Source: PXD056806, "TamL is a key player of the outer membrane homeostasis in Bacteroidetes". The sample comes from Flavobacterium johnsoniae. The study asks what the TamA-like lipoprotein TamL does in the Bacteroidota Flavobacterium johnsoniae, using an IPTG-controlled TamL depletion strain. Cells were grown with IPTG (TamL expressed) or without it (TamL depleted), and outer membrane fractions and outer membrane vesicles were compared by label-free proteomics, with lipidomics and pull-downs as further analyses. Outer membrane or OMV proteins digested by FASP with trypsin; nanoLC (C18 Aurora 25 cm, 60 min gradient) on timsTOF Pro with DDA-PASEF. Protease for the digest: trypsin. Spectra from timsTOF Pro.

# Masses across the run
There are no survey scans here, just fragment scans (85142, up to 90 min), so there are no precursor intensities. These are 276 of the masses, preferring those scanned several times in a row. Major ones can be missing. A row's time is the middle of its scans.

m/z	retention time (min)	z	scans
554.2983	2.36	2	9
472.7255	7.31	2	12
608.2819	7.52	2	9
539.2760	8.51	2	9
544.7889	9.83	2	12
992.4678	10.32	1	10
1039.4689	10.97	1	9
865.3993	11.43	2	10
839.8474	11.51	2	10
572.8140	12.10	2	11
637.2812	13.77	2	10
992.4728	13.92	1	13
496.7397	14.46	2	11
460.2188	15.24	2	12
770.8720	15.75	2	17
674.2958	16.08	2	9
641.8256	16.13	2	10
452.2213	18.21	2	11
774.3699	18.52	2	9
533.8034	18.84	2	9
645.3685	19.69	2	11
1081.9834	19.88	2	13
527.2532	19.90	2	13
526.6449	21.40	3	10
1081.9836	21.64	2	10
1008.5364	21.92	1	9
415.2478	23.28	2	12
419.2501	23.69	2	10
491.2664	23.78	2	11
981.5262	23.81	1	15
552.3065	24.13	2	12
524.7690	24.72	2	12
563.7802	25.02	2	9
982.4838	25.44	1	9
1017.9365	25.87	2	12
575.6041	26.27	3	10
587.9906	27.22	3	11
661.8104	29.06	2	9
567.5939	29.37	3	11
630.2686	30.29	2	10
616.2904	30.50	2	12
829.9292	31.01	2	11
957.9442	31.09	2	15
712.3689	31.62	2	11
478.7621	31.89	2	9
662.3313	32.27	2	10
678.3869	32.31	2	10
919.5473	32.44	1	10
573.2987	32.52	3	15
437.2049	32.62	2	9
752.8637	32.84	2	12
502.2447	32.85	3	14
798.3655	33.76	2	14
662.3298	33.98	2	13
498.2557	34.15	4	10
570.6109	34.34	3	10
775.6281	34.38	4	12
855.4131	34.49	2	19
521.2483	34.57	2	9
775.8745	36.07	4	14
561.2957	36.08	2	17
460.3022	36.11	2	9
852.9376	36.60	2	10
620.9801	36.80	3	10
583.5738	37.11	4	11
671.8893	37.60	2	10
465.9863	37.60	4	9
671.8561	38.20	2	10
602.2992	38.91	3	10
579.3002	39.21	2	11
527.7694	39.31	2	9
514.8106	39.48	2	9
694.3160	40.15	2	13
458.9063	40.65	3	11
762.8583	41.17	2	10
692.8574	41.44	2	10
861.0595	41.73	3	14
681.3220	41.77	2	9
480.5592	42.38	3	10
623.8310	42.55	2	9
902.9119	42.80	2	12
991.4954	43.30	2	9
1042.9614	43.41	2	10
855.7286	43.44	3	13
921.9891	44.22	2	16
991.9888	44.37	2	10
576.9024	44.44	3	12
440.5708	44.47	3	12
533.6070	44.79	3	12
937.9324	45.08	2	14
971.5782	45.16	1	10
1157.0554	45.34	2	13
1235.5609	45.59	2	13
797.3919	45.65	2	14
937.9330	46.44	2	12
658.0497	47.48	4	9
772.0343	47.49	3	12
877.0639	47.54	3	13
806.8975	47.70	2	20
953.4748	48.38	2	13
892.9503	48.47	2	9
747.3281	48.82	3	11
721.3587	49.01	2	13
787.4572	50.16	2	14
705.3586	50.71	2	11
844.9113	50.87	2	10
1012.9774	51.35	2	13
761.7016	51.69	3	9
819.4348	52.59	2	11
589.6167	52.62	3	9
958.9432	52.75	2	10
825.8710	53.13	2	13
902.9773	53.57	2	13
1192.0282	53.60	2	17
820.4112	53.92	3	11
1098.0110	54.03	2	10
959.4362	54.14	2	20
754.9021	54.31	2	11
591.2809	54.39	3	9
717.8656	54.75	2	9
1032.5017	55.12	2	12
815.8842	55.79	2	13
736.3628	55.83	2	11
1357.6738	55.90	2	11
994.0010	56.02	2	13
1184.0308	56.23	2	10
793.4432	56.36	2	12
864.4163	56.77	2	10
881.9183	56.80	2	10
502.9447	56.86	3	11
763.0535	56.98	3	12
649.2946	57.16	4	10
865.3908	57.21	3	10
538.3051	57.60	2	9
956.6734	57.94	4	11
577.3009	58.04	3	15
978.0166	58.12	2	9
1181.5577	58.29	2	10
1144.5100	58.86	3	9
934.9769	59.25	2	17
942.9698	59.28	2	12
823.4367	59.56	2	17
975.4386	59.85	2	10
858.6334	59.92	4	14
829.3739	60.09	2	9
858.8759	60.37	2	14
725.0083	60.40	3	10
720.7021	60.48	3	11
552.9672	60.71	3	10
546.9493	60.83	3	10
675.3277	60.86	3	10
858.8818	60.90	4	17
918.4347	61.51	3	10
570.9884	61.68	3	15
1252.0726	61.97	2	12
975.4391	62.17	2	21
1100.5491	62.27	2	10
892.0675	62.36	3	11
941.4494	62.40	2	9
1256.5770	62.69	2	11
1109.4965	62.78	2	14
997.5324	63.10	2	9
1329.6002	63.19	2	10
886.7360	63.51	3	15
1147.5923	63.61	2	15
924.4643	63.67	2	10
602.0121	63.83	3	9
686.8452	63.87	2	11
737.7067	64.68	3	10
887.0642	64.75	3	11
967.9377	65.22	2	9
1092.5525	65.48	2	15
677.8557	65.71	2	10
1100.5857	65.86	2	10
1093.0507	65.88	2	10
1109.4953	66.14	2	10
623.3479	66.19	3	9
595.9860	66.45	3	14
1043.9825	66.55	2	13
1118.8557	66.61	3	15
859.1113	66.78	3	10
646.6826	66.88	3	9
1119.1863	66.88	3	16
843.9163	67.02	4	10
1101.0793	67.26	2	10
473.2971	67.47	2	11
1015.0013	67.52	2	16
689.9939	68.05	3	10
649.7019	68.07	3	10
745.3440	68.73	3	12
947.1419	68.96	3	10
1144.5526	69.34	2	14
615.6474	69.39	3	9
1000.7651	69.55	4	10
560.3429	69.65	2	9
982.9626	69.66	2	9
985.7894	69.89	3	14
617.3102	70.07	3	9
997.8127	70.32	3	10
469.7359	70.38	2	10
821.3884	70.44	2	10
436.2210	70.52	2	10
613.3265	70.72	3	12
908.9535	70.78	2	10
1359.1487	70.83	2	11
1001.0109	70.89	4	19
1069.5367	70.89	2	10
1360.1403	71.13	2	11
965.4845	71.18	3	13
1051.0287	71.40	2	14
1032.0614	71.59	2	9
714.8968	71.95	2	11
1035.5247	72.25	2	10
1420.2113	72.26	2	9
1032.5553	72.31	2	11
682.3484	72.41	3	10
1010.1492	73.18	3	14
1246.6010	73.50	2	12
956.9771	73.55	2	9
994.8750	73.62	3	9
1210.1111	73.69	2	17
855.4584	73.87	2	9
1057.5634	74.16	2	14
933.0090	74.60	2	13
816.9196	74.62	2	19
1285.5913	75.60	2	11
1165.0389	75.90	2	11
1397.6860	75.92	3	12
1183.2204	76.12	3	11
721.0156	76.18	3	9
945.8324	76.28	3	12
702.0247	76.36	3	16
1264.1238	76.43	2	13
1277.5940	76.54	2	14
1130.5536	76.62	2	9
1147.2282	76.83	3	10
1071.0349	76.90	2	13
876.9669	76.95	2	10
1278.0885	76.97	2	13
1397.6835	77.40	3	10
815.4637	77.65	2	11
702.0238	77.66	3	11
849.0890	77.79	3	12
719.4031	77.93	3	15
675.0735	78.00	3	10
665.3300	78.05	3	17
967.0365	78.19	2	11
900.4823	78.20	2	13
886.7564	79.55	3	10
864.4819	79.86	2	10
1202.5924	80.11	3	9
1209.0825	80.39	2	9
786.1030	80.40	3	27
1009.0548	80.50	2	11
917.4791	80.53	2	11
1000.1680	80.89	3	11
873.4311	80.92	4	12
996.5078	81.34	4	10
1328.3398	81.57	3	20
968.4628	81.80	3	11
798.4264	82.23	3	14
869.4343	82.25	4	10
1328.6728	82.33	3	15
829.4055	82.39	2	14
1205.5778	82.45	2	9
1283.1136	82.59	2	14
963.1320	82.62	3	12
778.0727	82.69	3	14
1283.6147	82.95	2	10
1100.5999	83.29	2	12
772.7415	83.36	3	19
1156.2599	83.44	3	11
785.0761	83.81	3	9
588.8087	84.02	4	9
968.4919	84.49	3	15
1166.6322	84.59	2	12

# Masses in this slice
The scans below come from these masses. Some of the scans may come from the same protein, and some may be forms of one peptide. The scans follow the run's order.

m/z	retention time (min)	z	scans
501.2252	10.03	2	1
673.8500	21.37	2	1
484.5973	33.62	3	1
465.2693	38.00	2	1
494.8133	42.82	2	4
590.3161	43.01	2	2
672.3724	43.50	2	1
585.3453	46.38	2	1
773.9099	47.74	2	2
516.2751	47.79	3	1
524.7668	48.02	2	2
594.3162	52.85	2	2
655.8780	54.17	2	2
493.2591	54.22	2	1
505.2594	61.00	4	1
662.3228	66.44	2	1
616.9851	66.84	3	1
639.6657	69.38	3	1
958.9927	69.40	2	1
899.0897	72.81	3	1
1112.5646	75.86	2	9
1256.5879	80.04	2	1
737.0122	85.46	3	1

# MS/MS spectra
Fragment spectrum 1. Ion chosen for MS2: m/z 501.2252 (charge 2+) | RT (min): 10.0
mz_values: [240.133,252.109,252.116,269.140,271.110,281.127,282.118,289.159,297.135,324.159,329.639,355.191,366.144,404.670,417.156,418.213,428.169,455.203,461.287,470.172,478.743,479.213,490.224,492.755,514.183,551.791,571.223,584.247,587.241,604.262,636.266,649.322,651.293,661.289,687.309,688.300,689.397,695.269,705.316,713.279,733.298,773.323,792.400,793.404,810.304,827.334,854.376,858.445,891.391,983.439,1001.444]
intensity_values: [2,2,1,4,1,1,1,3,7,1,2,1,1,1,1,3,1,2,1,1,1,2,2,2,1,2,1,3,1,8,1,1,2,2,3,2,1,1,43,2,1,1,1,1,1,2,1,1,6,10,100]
Peak annotations: -
What it could be: not identified

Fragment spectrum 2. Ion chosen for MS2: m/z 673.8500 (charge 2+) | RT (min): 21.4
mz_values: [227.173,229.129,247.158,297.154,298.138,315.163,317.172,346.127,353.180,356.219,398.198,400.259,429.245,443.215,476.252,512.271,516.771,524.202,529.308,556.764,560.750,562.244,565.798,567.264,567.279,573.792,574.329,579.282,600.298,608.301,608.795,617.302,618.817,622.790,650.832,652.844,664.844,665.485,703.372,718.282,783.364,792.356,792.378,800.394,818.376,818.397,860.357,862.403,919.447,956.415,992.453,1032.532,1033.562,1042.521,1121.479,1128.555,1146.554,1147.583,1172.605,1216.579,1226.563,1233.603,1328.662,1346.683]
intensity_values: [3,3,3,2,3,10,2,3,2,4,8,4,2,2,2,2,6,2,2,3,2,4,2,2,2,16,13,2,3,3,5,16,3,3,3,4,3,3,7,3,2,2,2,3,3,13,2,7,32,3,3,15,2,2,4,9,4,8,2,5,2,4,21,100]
Peak annotations: precursor at 1346.683, y8 at 919.447, y10++ at 573.792, y11++ at 617.302, y9 at 1032.532, y5 at 574.329, y7 at 818.397, b3 at 315.163, y10-H2O at 1128.555, y6 at 703.372, y9++ at 516.771, y11-NH3++ at 608.795, y11-NH3 at 1216.579, y11 at 1233.603, y10 at 1146.554, precursor-H2O++ at 664.844, b9-NH3 at 956.415, y7-H2O at 800.394, y11-H2O++ at 608.301, y2-NH3 at 229.129, b3-NH3 at 298.138, b3-H2O at 297.154, b5-NH3 at 512.271
What it could be:
1. ISNLTDEAEKAR (0.99)
From: Acyl-[acyl-carrier-protein] desaturase (SAMN05444388_108145, A0A1M6PN58)

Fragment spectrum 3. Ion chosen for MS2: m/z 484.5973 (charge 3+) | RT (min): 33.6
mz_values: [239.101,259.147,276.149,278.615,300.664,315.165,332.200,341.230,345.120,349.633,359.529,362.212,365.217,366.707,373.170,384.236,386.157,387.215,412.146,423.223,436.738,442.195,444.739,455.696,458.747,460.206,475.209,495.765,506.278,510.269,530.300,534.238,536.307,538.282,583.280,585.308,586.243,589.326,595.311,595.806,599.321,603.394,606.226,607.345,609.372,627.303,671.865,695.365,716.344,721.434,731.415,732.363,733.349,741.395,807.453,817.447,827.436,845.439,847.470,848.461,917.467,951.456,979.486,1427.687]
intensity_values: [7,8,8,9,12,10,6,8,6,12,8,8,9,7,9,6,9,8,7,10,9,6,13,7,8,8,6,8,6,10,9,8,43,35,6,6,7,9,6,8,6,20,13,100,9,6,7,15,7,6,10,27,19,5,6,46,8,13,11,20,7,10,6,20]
Peak annotations: y5 at 607.345, a8 at 817.447, y4 at 536.307, b7 at 732.363, b8 at 845.439, b8++ at 423.223, y5-H2O at 589.326, b5 at 530.300, internal KED at 373.170, internal KEDS at 460.206, b8-H2O at 827.436, b9++ at 458.747, b6-H2O at 627.303, internal IAF at 332.200, y7 at 807.453
What it could be:
1. SGKKEDSIAFLEK (0.90)
From: Cystathionine gamma-lyase (SAMN05444388_109104, A0A1M5S338)

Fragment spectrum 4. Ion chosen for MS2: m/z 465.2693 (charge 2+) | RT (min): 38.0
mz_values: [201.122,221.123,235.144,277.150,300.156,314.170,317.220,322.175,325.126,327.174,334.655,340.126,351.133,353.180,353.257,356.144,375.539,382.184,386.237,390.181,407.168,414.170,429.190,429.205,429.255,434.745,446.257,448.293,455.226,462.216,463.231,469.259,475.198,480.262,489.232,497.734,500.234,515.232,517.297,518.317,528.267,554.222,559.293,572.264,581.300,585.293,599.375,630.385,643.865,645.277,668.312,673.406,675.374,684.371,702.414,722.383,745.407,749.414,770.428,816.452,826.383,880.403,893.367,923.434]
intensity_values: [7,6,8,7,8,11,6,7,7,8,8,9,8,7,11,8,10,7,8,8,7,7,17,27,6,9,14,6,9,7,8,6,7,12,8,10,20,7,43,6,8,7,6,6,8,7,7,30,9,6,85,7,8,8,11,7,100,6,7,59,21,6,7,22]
Peak annotations: y7 at 745.407, y8 at 816.452, y5 at 517.297, y6 at 630.385, y4 at 446.257, internal IAE at 314.170, b3 at 300.156, y2-NH3 at 201.122, y3 at 317.220
What it could be:
1. LADIAEVAK (0.99)
From: Cystathionine gamma-lyase (SAMN05444388_109104, A0A1M5S338)

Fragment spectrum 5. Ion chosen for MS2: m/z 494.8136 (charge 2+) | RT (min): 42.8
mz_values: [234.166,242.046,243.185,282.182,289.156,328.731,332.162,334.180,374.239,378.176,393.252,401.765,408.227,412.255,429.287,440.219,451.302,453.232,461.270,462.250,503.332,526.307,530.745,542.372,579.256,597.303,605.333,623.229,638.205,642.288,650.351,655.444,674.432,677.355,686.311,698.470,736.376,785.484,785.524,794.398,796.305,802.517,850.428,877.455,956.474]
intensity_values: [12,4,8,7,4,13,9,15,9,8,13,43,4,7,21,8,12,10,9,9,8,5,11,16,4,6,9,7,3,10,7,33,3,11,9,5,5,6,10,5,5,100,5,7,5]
Peak annotations: y7 at 802.517, y7++ at 401.765, y6 at 655.444, y4 at 429.287, y5 at 542.372, b3 at 334.180, b7++ at 393.252, y8++ at 451.302, y4-NH3 at 412.255, b7 at 785.484
What it could be:
1. SVFLLKPGK (0.99)
From: Sporulation related domain-containing protein (SAMN05444388_101282, A0A1M5G7A5)

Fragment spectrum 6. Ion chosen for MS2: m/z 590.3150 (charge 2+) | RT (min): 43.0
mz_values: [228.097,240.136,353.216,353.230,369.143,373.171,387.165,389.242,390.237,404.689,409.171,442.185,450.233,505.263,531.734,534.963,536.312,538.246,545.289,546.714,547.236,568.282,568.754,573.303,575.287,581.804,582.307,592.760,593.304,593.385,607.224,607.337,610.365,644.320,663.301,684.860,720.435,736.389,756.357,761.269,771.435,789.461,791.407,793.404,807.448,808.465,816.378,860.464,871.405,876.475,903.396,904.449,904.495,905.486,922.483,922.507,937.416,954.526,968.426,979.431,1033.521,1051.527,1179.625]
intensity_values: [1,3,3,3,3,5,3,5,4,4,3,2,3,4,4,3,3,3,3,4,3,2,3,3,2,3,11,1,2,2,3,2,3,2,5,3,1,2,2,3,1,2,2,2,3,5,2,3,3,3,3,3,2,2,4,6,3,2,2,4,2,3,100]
Against scan 3, the neutral mass is about 272.15 Da lighter. Recurring here: scan 3's y4, y5 and y7.
Peak annotations: precursor at 1179.625, b3 at 373.171, y3 at 389.242, y8 at 922.483, b2-H2O at 240.136, y4 at 536.312, precursor-NH3++ at 581.804, y7 at 807.448, y9 at 1051.527, y7-H2O at 789.461, b4-H2O at 442.185, b6 at 644.320, y5 at 607.337, b9 at 1033.521, b7 at 791.407, b8 at 904.495, y6 at 720.435
What it could be:
1. KEDSIAFLEK (0.99)
From: Cystathionine gamma-lyase (SAMN05444388_109104, A0A1M5S338)

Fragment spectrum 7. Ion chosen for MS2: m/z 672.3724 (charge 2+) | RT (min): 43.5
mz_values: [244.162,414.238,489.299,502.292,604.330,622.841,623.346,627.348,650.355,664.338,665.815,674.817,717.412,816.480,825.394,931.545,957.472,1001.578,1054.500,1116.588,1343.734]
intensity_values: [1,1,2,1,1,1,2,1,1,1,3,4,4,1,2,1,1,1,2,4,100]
Peak annotations: precursor at 1343.734, y10 at 1116.588, b9 at 957.472, y4 at 502.292
What it could be:
1. RAEVGITDDLVR (0.90)
From: Cystathionine gamma-lyase (SAMN05444388_109104, A0A1M5S338)

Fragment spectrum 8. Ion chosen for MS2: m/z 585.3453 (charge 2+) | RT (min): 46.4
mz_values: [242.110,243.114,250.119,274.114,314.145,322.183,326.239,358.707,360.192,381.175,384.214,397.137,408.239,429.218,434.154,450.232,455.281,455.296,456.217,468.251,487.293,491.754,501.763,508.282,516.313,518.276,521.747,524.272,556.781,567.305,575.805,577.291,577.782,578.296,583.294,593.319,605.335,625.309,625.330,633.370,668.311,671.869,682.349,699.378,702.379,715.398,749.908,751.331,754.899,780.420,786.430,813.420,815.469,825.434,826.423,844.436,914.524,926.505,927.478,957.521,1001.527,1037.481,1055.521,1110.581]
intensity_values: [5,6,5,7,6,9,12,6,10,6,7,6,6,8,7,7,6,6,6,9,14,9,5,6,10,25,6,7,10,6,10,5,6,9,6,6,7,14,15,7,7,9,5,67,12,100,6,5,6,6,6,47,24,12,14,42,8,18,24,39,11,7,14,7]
Peak annotations: y7 at 715.398, y8 at 844.436, y9 at 957.521, y8-H2O at 826.423, b3 at 326.239, b4 at 455.281
What it could be:
1. VLIEPVAAETK (0.90)
From: Co-chaperonin GroES (groES, A0A1J7C8I2)

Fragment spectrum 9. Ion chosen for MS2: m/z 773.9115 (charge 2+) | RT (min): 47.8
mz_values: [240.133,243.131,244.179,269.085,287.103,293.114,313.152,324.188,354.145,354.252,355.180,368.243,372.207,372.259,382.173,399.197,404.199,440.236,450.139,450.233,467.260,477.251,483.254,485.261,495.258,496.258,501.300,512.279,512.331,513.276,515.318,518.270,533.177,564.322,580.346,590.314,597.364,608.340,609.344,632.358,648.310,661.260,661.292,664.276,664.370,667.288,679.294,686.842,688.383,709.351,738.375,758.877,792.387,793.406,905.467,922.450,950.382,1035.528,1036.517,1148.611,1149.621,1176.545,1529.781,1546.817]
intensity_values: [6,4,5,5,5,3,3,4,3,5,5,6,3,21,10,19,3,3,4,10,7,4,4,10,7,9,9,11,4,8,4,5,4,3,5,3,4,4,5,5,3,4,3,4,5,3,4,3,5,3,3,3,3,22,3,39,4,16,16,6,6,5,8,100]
Peak annotations: y7 at 922.450, y6 at 793.406, y3 at 372.259, b4 at 399.197, y8 at 1035.528, b5 at 512.279, b4-NH3 at 382.173, internal LLEE at 485.261, y4 at 501.300, b5-NH3 at 495.258, y9 13C at 1149.621, y9 at 1148.611, b3-NH3 at 269.085, y5 at 664.370, y11++ at 688.383, y8++ at 518.270, b6-NH3 at 608.340
What it could be:
1. GNNLLLEEYEKPK (0.99)
From: H+/Cl-antiporter ClcA (SAMN05444388_105118, A0A1M5NT96)

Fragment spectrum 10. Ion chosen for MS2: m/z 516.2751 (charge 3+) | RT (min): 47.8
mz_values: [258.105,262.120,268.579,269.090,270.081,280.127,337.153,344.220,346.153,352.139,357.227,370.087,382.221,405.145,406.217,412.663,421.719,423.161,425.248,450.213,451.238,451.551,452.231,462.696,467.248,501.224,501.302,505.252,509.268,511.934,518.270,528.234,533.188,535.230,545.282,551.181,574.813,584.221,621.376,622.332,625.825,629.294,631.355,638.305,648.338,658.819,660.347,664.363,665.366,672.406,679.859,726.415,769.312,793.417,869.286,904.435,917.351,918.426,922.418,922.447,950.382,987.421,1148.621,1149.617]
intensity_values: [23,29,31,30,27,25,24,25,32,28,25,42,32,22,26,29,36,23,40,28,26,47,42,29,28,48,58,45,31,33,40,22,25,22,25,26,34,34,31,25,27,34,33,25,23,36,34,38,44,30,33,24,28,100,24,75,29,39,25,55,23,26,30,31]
The same neutral mass as scan 9, at another charge and at about the same time. Recurring here: scan 9's y4, y5, y6, y7, y8++ and y9.
Peak annotations: y6 at 793.417, y7-H2O at 904.435, y4 at 501.302, y7 at 922.447, y8++ at 518.270, y5 at 664.363, y9++ at 574.813, y10++ at 631.355, y11-NH3++ at 679.859, y8-H2O++ at 509.268, y9 13C at 1149.617, b3-NH3 at 269.090, y9 at 1148.621
What it could be:
1. GNNLLLEEYEKPK (0.99)
From: H+/Cl-antiporter ClcA (SAMN05444388_105118, A0A1M5NT96)

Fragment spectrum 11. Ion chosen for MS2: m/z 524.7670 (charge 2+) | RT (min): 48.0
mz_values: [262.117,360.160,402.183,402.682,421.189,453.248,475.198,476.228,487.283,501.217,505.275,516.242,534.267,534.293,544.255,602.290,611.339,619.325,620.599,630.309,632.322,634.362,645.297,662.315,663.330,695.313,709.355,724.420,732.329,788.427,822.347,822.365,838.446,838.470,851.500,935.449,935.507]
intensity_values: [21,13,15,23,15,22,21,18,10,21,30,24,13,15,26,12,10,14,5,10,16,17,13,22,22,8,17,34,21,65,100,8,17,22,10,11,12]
Peak annotations: y6-H2O++ at 402.682, y3 at 421.189, y5-NH3 at 645.297, y4 at 534.267, y7 at 935.449, y6 at 822.365
What it could be:
1. LLC[Carbamidomethyl]QIMDR (0.90)
From: dTDP-glucose 4,6-dehydratase (Fjoh_0354, A5FN32)

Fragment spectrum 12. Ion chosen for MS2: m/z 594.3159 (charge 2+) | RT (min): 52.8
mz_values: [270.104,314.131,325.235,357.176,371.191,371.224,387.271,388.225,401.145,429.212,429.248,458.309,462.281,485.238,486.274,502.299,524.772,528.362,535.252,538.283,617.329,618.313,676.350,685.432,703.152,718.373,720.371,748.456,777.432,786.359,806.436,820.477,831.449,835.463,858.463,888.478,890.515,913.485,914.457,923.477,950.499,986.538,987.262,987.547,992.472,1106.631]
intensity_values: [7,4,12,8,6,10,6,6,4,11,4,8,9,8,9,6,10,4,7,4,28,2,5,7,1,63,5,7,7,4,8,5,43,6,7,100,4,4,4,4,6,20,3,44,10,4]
Peak annotations: y8 at 888.478, y6 at 718.373, y9 at 987.547, y7 at 831.449, y5 at 617.329, b4 at 357.176, y4 at 502.299, y3 at 387.271
What it could be:
1. AEVGITDDLVR (0.99)
From: Cystathionine gamma-lyase (SAMN05444388_109104, A0A1M5S338)

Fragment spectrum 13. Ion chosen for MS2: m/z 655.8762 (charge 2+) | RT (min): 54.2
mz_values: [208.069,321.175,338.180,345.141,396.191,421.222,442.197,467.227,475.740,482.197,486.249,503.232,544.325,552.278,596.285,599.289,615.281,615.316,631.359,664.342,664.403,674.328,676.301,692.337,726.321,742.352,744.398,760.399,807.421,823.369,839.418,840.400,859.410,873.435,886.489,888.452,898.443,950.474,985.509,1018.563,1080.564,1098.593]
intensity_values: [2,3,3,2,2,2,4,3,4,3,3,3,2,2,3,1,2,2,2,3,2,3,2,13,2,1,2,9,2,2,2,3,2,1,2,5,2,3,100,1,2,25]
Peak annotations: y8 at 985.509, y9 at 1098.593, internal PQESHI at 692.337, y6 at 760.399, y7 at 888.452, internal SHI at 338.180, internal QESH at 482.197, internal ESHI at 467.227, internal QES at 345.141, y5 at 631.359, y4 at 544.325
What it could be:
1. IVIPQESHIFK (0.99)
From: Acyl-[acyl-carrier-protein] desaturase (SAMN05444388_108145, A0A1M6PN58)

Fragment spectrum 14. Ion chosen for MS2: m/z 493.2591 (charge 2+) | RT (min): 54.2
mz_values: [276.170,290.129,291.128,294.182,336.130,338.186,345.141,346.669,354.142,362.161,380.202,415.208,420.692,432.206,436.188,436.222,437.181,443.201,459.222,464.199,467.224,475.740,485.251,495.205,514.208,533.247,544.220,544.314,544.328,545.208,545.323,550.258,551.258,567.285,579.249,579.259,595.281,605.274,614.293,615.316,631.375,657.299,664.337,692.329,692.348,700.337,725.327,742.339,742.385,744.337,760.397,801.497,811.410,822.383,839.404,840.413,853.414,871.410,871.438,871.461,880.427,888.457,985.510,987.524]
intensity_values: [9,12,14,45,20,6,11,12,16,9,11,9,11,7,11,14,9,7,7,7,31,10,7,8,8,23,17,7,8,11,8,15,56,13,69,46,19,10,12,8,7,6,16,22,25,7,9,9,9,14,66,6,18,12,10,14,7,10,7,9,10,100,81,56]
Against scan 13, this peptide measures about 325.23 Da lighter. Shared peaks include scan 13's y4, y6 and y7.
Peak annotations: y7 at 888.457, precursor at 985.510, b5 at 579.249, y6 at 760.397, a5 at 551.258, y2 at 294.182, internal ESHI at 467.224, b6 at 692.329, internal ESH-H2O at 336.130, a7 at 811.410, internal ESH at 354.142, a6 at 664.337, y7-NH3++ at 436.222, b5++ at 290.129, b7-NH3 at 822.383, b6++ at 346.669, internal QES at 345.141, b7 at 839.404, y6-H2O at 742.385, y2-H2O at 276.170, y4 at 544.328, internal SHIF at 485.251, y7-NH3 at 871.438
What it could be:
1. PQESHIFK (0.98)
From: Acyl-[acyl-carrier-protein] desaturase (SAMN05444388_108145, A0A1M6PN58)

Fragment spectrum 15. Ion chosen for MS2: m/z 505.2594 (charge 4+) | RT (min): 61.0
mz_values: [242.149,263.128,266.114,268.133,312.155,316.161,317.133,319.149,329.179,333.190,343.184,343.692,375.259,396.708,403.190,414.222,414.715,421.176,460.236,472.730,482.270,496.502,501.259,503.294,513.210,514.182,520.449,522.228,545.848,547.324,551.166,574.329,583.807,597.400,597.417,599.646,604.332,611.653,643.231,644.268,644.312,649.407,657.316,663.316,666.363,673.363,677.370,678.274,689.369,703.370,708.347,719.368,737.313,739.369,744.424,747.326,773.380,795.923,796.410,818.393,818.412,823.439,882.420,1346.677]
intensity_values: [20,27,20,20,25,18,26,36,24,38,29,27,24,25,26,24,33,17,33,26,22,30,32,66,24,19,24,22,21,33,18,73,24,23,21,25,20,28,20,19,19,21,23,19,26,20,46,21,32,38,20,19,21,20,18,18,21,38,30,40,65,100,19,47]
Against scan 2, the neutral mass is about 671.32 Da heavier. The peaks in common include scan 2's y5, y6 and y7.
Peak annotations: y5 at 574.329, y4 at 503.294, y12 at 1346.677, y7 at 818.393, y6 at 703.370, y8++ at 460.236, y6-H2O++ at 343.184
What it could be:
1. WEIDKISNLTDEAEKAR (0.90)
From: Acyl-[acyl-carrier-protein] desaturase (SAMN05444388_108145, A0A1M6PN58)

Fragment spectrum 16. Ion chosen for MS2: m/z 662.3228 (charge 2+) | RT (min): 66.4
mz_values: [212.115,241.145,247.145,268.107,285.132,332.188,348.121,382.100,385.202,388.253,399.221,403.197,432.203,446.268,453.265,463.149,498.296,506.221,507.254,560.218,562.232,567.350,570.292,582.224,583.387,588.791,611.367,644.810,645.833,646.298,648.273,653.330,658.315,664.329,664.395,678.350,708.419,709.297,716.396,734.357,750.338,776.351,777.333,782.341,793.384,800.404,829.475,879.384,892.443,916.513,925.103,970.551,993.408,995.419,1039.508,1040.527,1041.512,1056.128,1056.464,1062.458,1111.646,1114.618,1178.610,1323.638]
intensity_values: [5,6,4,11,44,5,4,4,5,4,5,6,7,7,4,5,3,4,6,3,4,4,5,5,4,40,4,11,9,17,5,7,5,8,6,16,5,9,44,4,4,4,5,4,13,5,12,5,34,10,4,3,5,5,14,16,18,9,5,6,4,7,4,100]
Peak annotations: precursor at 1323.638, b2 at 285.132, y10++ at 588.791, y8 at 892.443, b5 at 646.298, y6 at 678.350, y9 at 1039.508, y7 at 793.384, precursor-H2O++ at 653.330, y4 at 446.268, b3 at 432.203, b6 at 777.333, b8 at 993.408, internal DMTD at 463.149, internal DMT at 348.121, y7-NH3 at 776.351
What it could be:
1. FHFVDMTDIAK (0.50)
2. FHFVDMTDLAK (0.50)
Leucine and isoleucine cannot be told apart here.
From: Cystathionine gamma-lyase (SAMN05444388_109104, A0A1M5S338)

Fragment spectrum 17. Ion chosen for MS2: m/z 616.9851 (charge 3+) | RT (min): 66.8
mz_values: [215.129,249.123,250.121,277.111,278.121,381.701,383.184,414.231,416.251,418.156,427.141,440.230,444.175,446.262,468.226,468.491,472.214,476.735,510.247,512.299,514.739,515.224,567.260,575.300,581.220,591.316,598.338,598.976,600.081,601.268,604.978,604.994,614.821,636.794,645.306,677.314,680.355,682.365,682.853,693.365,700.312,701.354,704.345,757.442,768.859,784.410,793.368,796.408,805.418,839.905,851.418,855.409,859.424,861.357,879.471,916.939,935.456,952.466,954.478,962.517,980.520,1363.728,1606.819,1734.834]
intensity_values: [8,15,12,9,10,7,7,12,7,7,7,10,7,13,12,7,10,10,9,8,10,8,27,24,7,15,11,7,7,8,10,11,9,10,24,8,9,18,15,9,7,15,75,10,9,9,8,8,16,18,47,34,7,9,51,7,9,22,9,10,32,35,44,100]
Peak annotations: y6 at 704.345, b8-H2O at 879.471, y7 at 851.418, y14 at 1606.819, y12 at 1363.728, b9-H2O at 980.520, y5 at 575.300, y8 at 952.466, y12++ at 682.365, y4 at 446.262, b4-H2O at 468.226, y8++ at 476.735, b6-H2O at 693.365
What it could be:
1. ELGWKPSVTFEEGLEK (0.90)
From: dTDP-glucose 4,6-dehydratase (Fjoh_0354, A5FN32)

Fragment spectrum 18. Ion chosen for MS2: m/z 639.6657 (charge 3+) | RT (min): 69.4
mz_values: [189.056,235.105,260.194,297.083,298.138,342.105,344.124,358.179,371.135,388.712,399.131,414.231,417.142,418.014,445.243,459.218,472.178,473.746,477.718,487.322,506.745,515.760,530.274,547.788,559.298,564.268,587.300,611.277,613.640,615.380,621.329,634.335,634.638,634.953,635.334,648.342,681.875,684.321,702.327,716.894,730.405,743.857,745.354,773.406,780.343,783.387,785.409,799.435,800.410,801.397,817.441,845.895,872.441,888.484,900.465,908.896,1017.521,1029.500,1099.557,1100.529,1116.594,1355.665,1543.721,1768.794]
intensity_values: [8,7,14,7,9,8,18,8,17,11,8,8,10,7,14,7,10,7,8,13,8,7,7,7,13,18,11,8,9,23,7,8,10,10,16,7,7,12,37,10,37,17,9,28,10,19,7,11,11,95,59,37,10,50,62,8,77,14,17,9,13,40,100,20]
Peak annotations: b14 at 1543.721, b7 at 801.397, y9 at 1017.521, b8 at 900.465, y7 at 817.441, y8 at 888.484, b6 at 702.327, y6 at 730.405, a7 at 773.406, y5 at 615.380, b7-H2O at 783.387, y10-NH3 at 1099.557, y2 at 260.194, b9 at 1029.500, y4 at 487.322, y10 at 1116.594, b6-H2O at 684.321, y7-H2O at 799.435, y7-NH3 at 800.410, b5 at 587.300, b10 at 1100.529, b9-NH3++ at 506.745
What it could be:
1. DKTIEDVVEASDQLNLK (0.99)
From: HD domain-containing protein (SAMN05444388_11079, A0A1M5SPF7)

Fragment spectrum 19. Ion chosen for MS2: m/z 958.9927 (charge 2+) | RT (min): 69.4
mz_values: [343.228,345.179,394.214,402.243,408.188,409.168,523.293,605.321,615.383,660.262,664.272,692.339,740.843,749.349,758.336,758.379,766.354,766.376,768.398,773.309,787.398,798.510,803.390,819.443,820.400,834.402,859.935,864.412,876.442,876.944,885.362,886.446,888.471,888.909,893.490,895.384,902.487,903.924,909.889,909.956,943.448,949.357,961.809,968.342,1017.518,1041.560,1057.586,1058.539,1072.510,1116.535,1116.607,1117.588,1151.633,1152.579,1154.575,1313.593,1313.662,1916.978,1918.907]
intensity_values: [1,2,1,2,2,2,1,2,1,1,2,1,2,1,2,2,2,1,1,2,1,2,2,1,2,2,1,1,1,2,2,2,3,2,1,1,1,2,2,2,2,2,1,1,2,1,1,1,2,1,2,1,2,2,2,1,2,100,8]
The same neutral mass as scan 18, in a different charge state and at about the same time. Shared peaks include that scan's y5, y8, y9 and y10.
Peak annotations: precursor at 1916.978, y8 at 888.471, y9 at 1017.518, b16-H2O++ at 876.944, y10 at 1116.607, b15-H2O++ at 820.400, y12-NH3 at 1313.662, b3 at 345.179, y5 at 615.383
What it could be:
1. DKTIEDVVEASDQLNLK (0.90)
From: HD domain-containing protein (SAMN05444388_11079, A0A1M5SPF7)

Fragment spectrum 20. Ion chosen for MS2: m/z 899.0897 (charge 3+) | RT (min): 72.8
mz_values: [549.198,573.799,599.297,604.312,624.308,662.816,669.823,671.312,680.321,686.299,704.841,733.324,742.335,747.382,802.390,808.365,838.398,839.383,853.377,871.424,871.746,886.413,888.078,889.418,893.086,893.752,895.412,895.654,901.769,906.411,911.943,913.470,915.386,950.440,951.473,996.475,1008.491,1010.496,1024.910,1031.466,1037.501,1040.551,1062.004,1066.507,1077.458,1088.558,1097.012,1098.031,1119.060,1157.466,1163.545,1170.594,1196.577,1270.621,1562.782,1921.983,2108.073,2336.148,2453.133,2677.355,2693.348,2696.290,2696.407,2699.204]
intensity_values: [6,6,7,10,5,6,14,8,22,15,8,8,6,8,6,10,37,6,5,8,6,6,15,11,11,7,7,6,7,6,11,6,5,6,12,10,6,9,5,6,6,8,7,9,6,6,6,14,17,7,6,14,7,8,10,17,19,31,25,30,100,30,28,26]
Peak annotations: y8 at 838.398, y22 at 2453.133, y6 at 680.321, y9 at 951.473, precursor-H2O+++ at 893.086, y10 at 1066.507, b13-NH3++ at 733.324, b10 at 1196.577, y19-H2O++ at 1037.501, y20++ at 1097.012, b18++ at 1008.491
What it could be:
1. EIEMTTQHLINDGFDIGTGTDPYK (0.90)
From: Acyl-[acyl-carrier-protein] desaturase (SAMN05444388_108145, A0A1M6PN58)
Looks chimeric with: ANGLTQWVGIKDAPQNQSLYADFR, charge 3, m/z 898.12; its peaks: y5 at 671.312, y7 at 871.424, b10 at 1040.551, y17 at 1921.983

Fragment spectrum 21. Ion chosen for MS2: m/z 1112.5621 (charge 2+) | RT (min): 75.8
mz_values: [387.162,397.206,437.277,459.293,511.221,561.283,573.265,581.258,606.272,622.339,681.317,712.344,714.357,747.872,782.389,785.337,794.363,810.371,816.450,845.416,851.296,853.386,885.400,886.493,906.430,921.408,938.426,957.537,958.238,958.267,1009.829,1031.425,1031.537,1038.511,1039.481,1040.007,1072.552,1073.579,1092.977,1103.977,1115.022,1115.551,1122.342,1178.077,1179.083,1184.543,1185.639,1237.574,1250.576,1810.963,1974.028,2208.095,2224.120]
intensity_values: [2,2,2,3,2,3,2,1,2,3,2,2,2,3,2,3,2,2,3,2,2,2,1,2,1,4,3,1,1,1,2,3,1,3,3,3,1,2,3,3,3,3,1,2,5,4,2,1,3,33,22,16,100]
Peak annotations: -
What it could be: none found
Seems to contain ions of: YSYPGIEQTLNAANLEAAVAK, charge 2, m/z 1112.06; its peaks: y5 at 459.293, b4 at 511.221, b7 at 810.371, y9 at 886.493, b8 at 938.426, y10 at 957.537

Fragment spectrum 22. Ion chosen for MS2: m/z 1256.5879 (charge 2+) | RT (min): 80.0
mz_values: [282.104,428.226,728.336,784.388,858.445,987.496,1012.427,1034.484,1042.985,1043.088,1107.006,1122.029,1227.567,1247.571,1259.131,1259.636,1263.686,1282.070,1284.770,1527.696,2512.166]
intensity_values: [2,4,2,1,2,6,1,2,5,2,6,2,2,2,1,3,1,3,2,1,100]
Peak annotations: precursor at 2512.166, b8 at 987.496, y19++ at 1107.006, y18++ at 1042.985, b3 at 428.226, precursor-H2O++ at 1247.571, y10 at 1227.567
What it could be:
1. IWQPSDFLPNSEGENFFEEVK (0.60)
From: Acyl-[acyl-carrier-protein] desaturase (SAMN05444388_108145, A0A1M6PN58), if the peptide is right

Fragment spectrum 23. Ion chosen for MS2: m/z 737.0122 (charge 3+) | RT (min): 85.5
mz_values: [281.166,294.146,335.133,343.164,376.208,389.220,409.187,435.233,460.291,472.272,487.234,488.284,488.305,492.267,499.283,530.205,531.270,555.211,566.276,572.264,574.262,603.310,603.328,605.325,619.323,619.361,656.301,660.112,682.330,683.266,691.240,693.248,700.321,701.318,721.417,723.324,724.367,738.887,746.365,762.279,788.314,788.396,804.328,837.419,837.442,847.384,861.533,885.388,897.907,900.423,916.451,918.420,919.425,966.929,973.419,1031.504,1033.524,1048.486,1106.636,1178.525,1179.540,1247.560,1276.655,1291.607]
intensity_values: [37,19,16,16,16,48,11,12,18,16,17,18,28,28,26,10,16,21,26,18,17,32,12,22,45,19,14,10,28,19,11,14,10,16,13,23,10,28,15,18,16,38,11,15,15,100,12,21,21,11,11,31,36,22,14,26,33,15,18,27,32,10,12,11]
Peak annotations: y6 at 847.384, b3 at 389.220, y7 13C at 919.425, b5 at 603.310, y7 at 918.420, b10 at 1178.525, y8 at 1031.504, a4 at 460.291, y4 at 572.264, b4 at 488.284, internal QVD at 343.164, y17++ at 1048.486, y3 at 409.187, b8 at 916.451, b11 at 1291.607, y5 at 700.321
What it could be:
1. IFQVDPSEMMLAFQYMMK (0.99)
From: Acyl-[acyl-carrier-protein] desaturase (SAMN05444388_108145, A0A1M6PN58)

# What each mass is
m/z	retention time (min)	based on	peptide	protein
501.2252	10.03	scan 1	unknown	-
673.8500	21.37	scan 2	ISNLTDEAEKAR	Acyl-[acyl-carrier-protein] desaturase (A0A1M6PN58)
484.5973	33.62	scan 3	SGKKEDSIAFLEK	Cystathionine gamma-lyase (A0A1M5S338)
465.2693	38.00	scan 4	LADIAEVAK	Cystathionine gamma-lyase (A0A1M5S338)
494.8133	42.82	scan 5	SVFLLKPGK	Sporulation related domain-containing protein (A0A1M5G7A5)
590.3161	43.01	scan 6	KEDSIAFLEK	Cystathionine gamma-lyase (A0A1M5S338)
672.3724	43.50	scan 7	RAEVGITDDLVR	Cystathionine gamma-lyase (A0A1M5S338)
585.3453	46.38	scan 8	VLIEPVAAETK	groES
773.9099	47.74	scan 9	GNNLLLEEYEKPK	H+/Cl-antiporter ClcA (A0A1M5NT96)
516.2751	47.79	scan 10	GNNLLLEEYEKPK	H+/Cl-antiporter ClcA (A0A1M5NT96)
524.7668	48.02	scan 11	LLC[Carbamidomethyl]QIMDR	dTDP-glucose 4,6-dehydratase (A5FN32)
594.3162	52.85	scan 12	AEVGITDDLVR	Cystathionine gamma-lyase (A0A1M5S338)
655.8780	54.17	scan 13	IVIPQESHIFK	Acyl-[acyl-carrier-protein] desaturase (A0A1M6PN58)
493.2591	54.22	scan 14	PQESHIFK	Acyl-[acyl-carrier-protein] desaturase (A0A1M6PN58)
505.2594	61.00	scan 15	WEIDKISNLTDEAEKAR	Acyl-[acyl-carrier-protein] desaturase (A0A1M6PN58)
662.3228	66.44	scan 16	FHFVDMTDIAK (I or L uncertain)	Cystathionine gamma-lyase (A0A1M5S338)
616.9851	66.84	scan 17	ELGWKPSVTFEEGLEK	dTDP-glucose 4,6-dehydratase (A5FN32)
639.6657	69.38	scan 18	DKTIEDVVEASDQLNLK	HD domain-containing protein (A0A1M5SPF7)
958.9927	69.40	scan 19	DKTIEDVVEASDQLNLK	HD domain-containing protein (A0A1M5SPF7)
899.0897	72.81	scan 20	EIEMTTQHLINDGFDIGTGTDPYK	Acyl-[acyl-carrier-protein] desaturase (A0A1M6PN58)
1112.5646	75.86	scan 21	unknown	-
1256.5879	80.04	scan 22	IWQPSDFLPNSEGENFFEEVK (uncertain)	Acyl-[acyl-carrier-protein] desaturase (A0A1M6PN58), if the peptide is right
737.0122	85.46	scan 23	IFQVDPSEMMLAFQYMMK	Acyl-[acyl-carrier-protein] desaturase (A0A1M6PN58)

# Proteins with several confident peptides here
- Scans 2, 13, 14, 15, 20 and 23: 6 peptides of Acyl-[acyl-carrier-protein] desaturase (SAMN05444388_108145, A0A1M6PN58). These scans cover residues 134-157, 213-230, 280-296 and 313-323 of its 330 residues. Scan 22 may belong here too.
- Scans 3, 4, 6, 7, 12 and 16: 6 peptides of Cystathionine gamma-lyase (SAMN05444388_109104, A0A1M5S338). These scans cover residues 117-127, 151-159, 304-316 and 349-360 of its 380 residues.
- Scans 11 and 17: 2 peptides of dTDP-glucose 4,6-dehydratase (Fjoh_0354, A5FN32). These scans cover residues 261-268 and 304-319 of its 348 residues.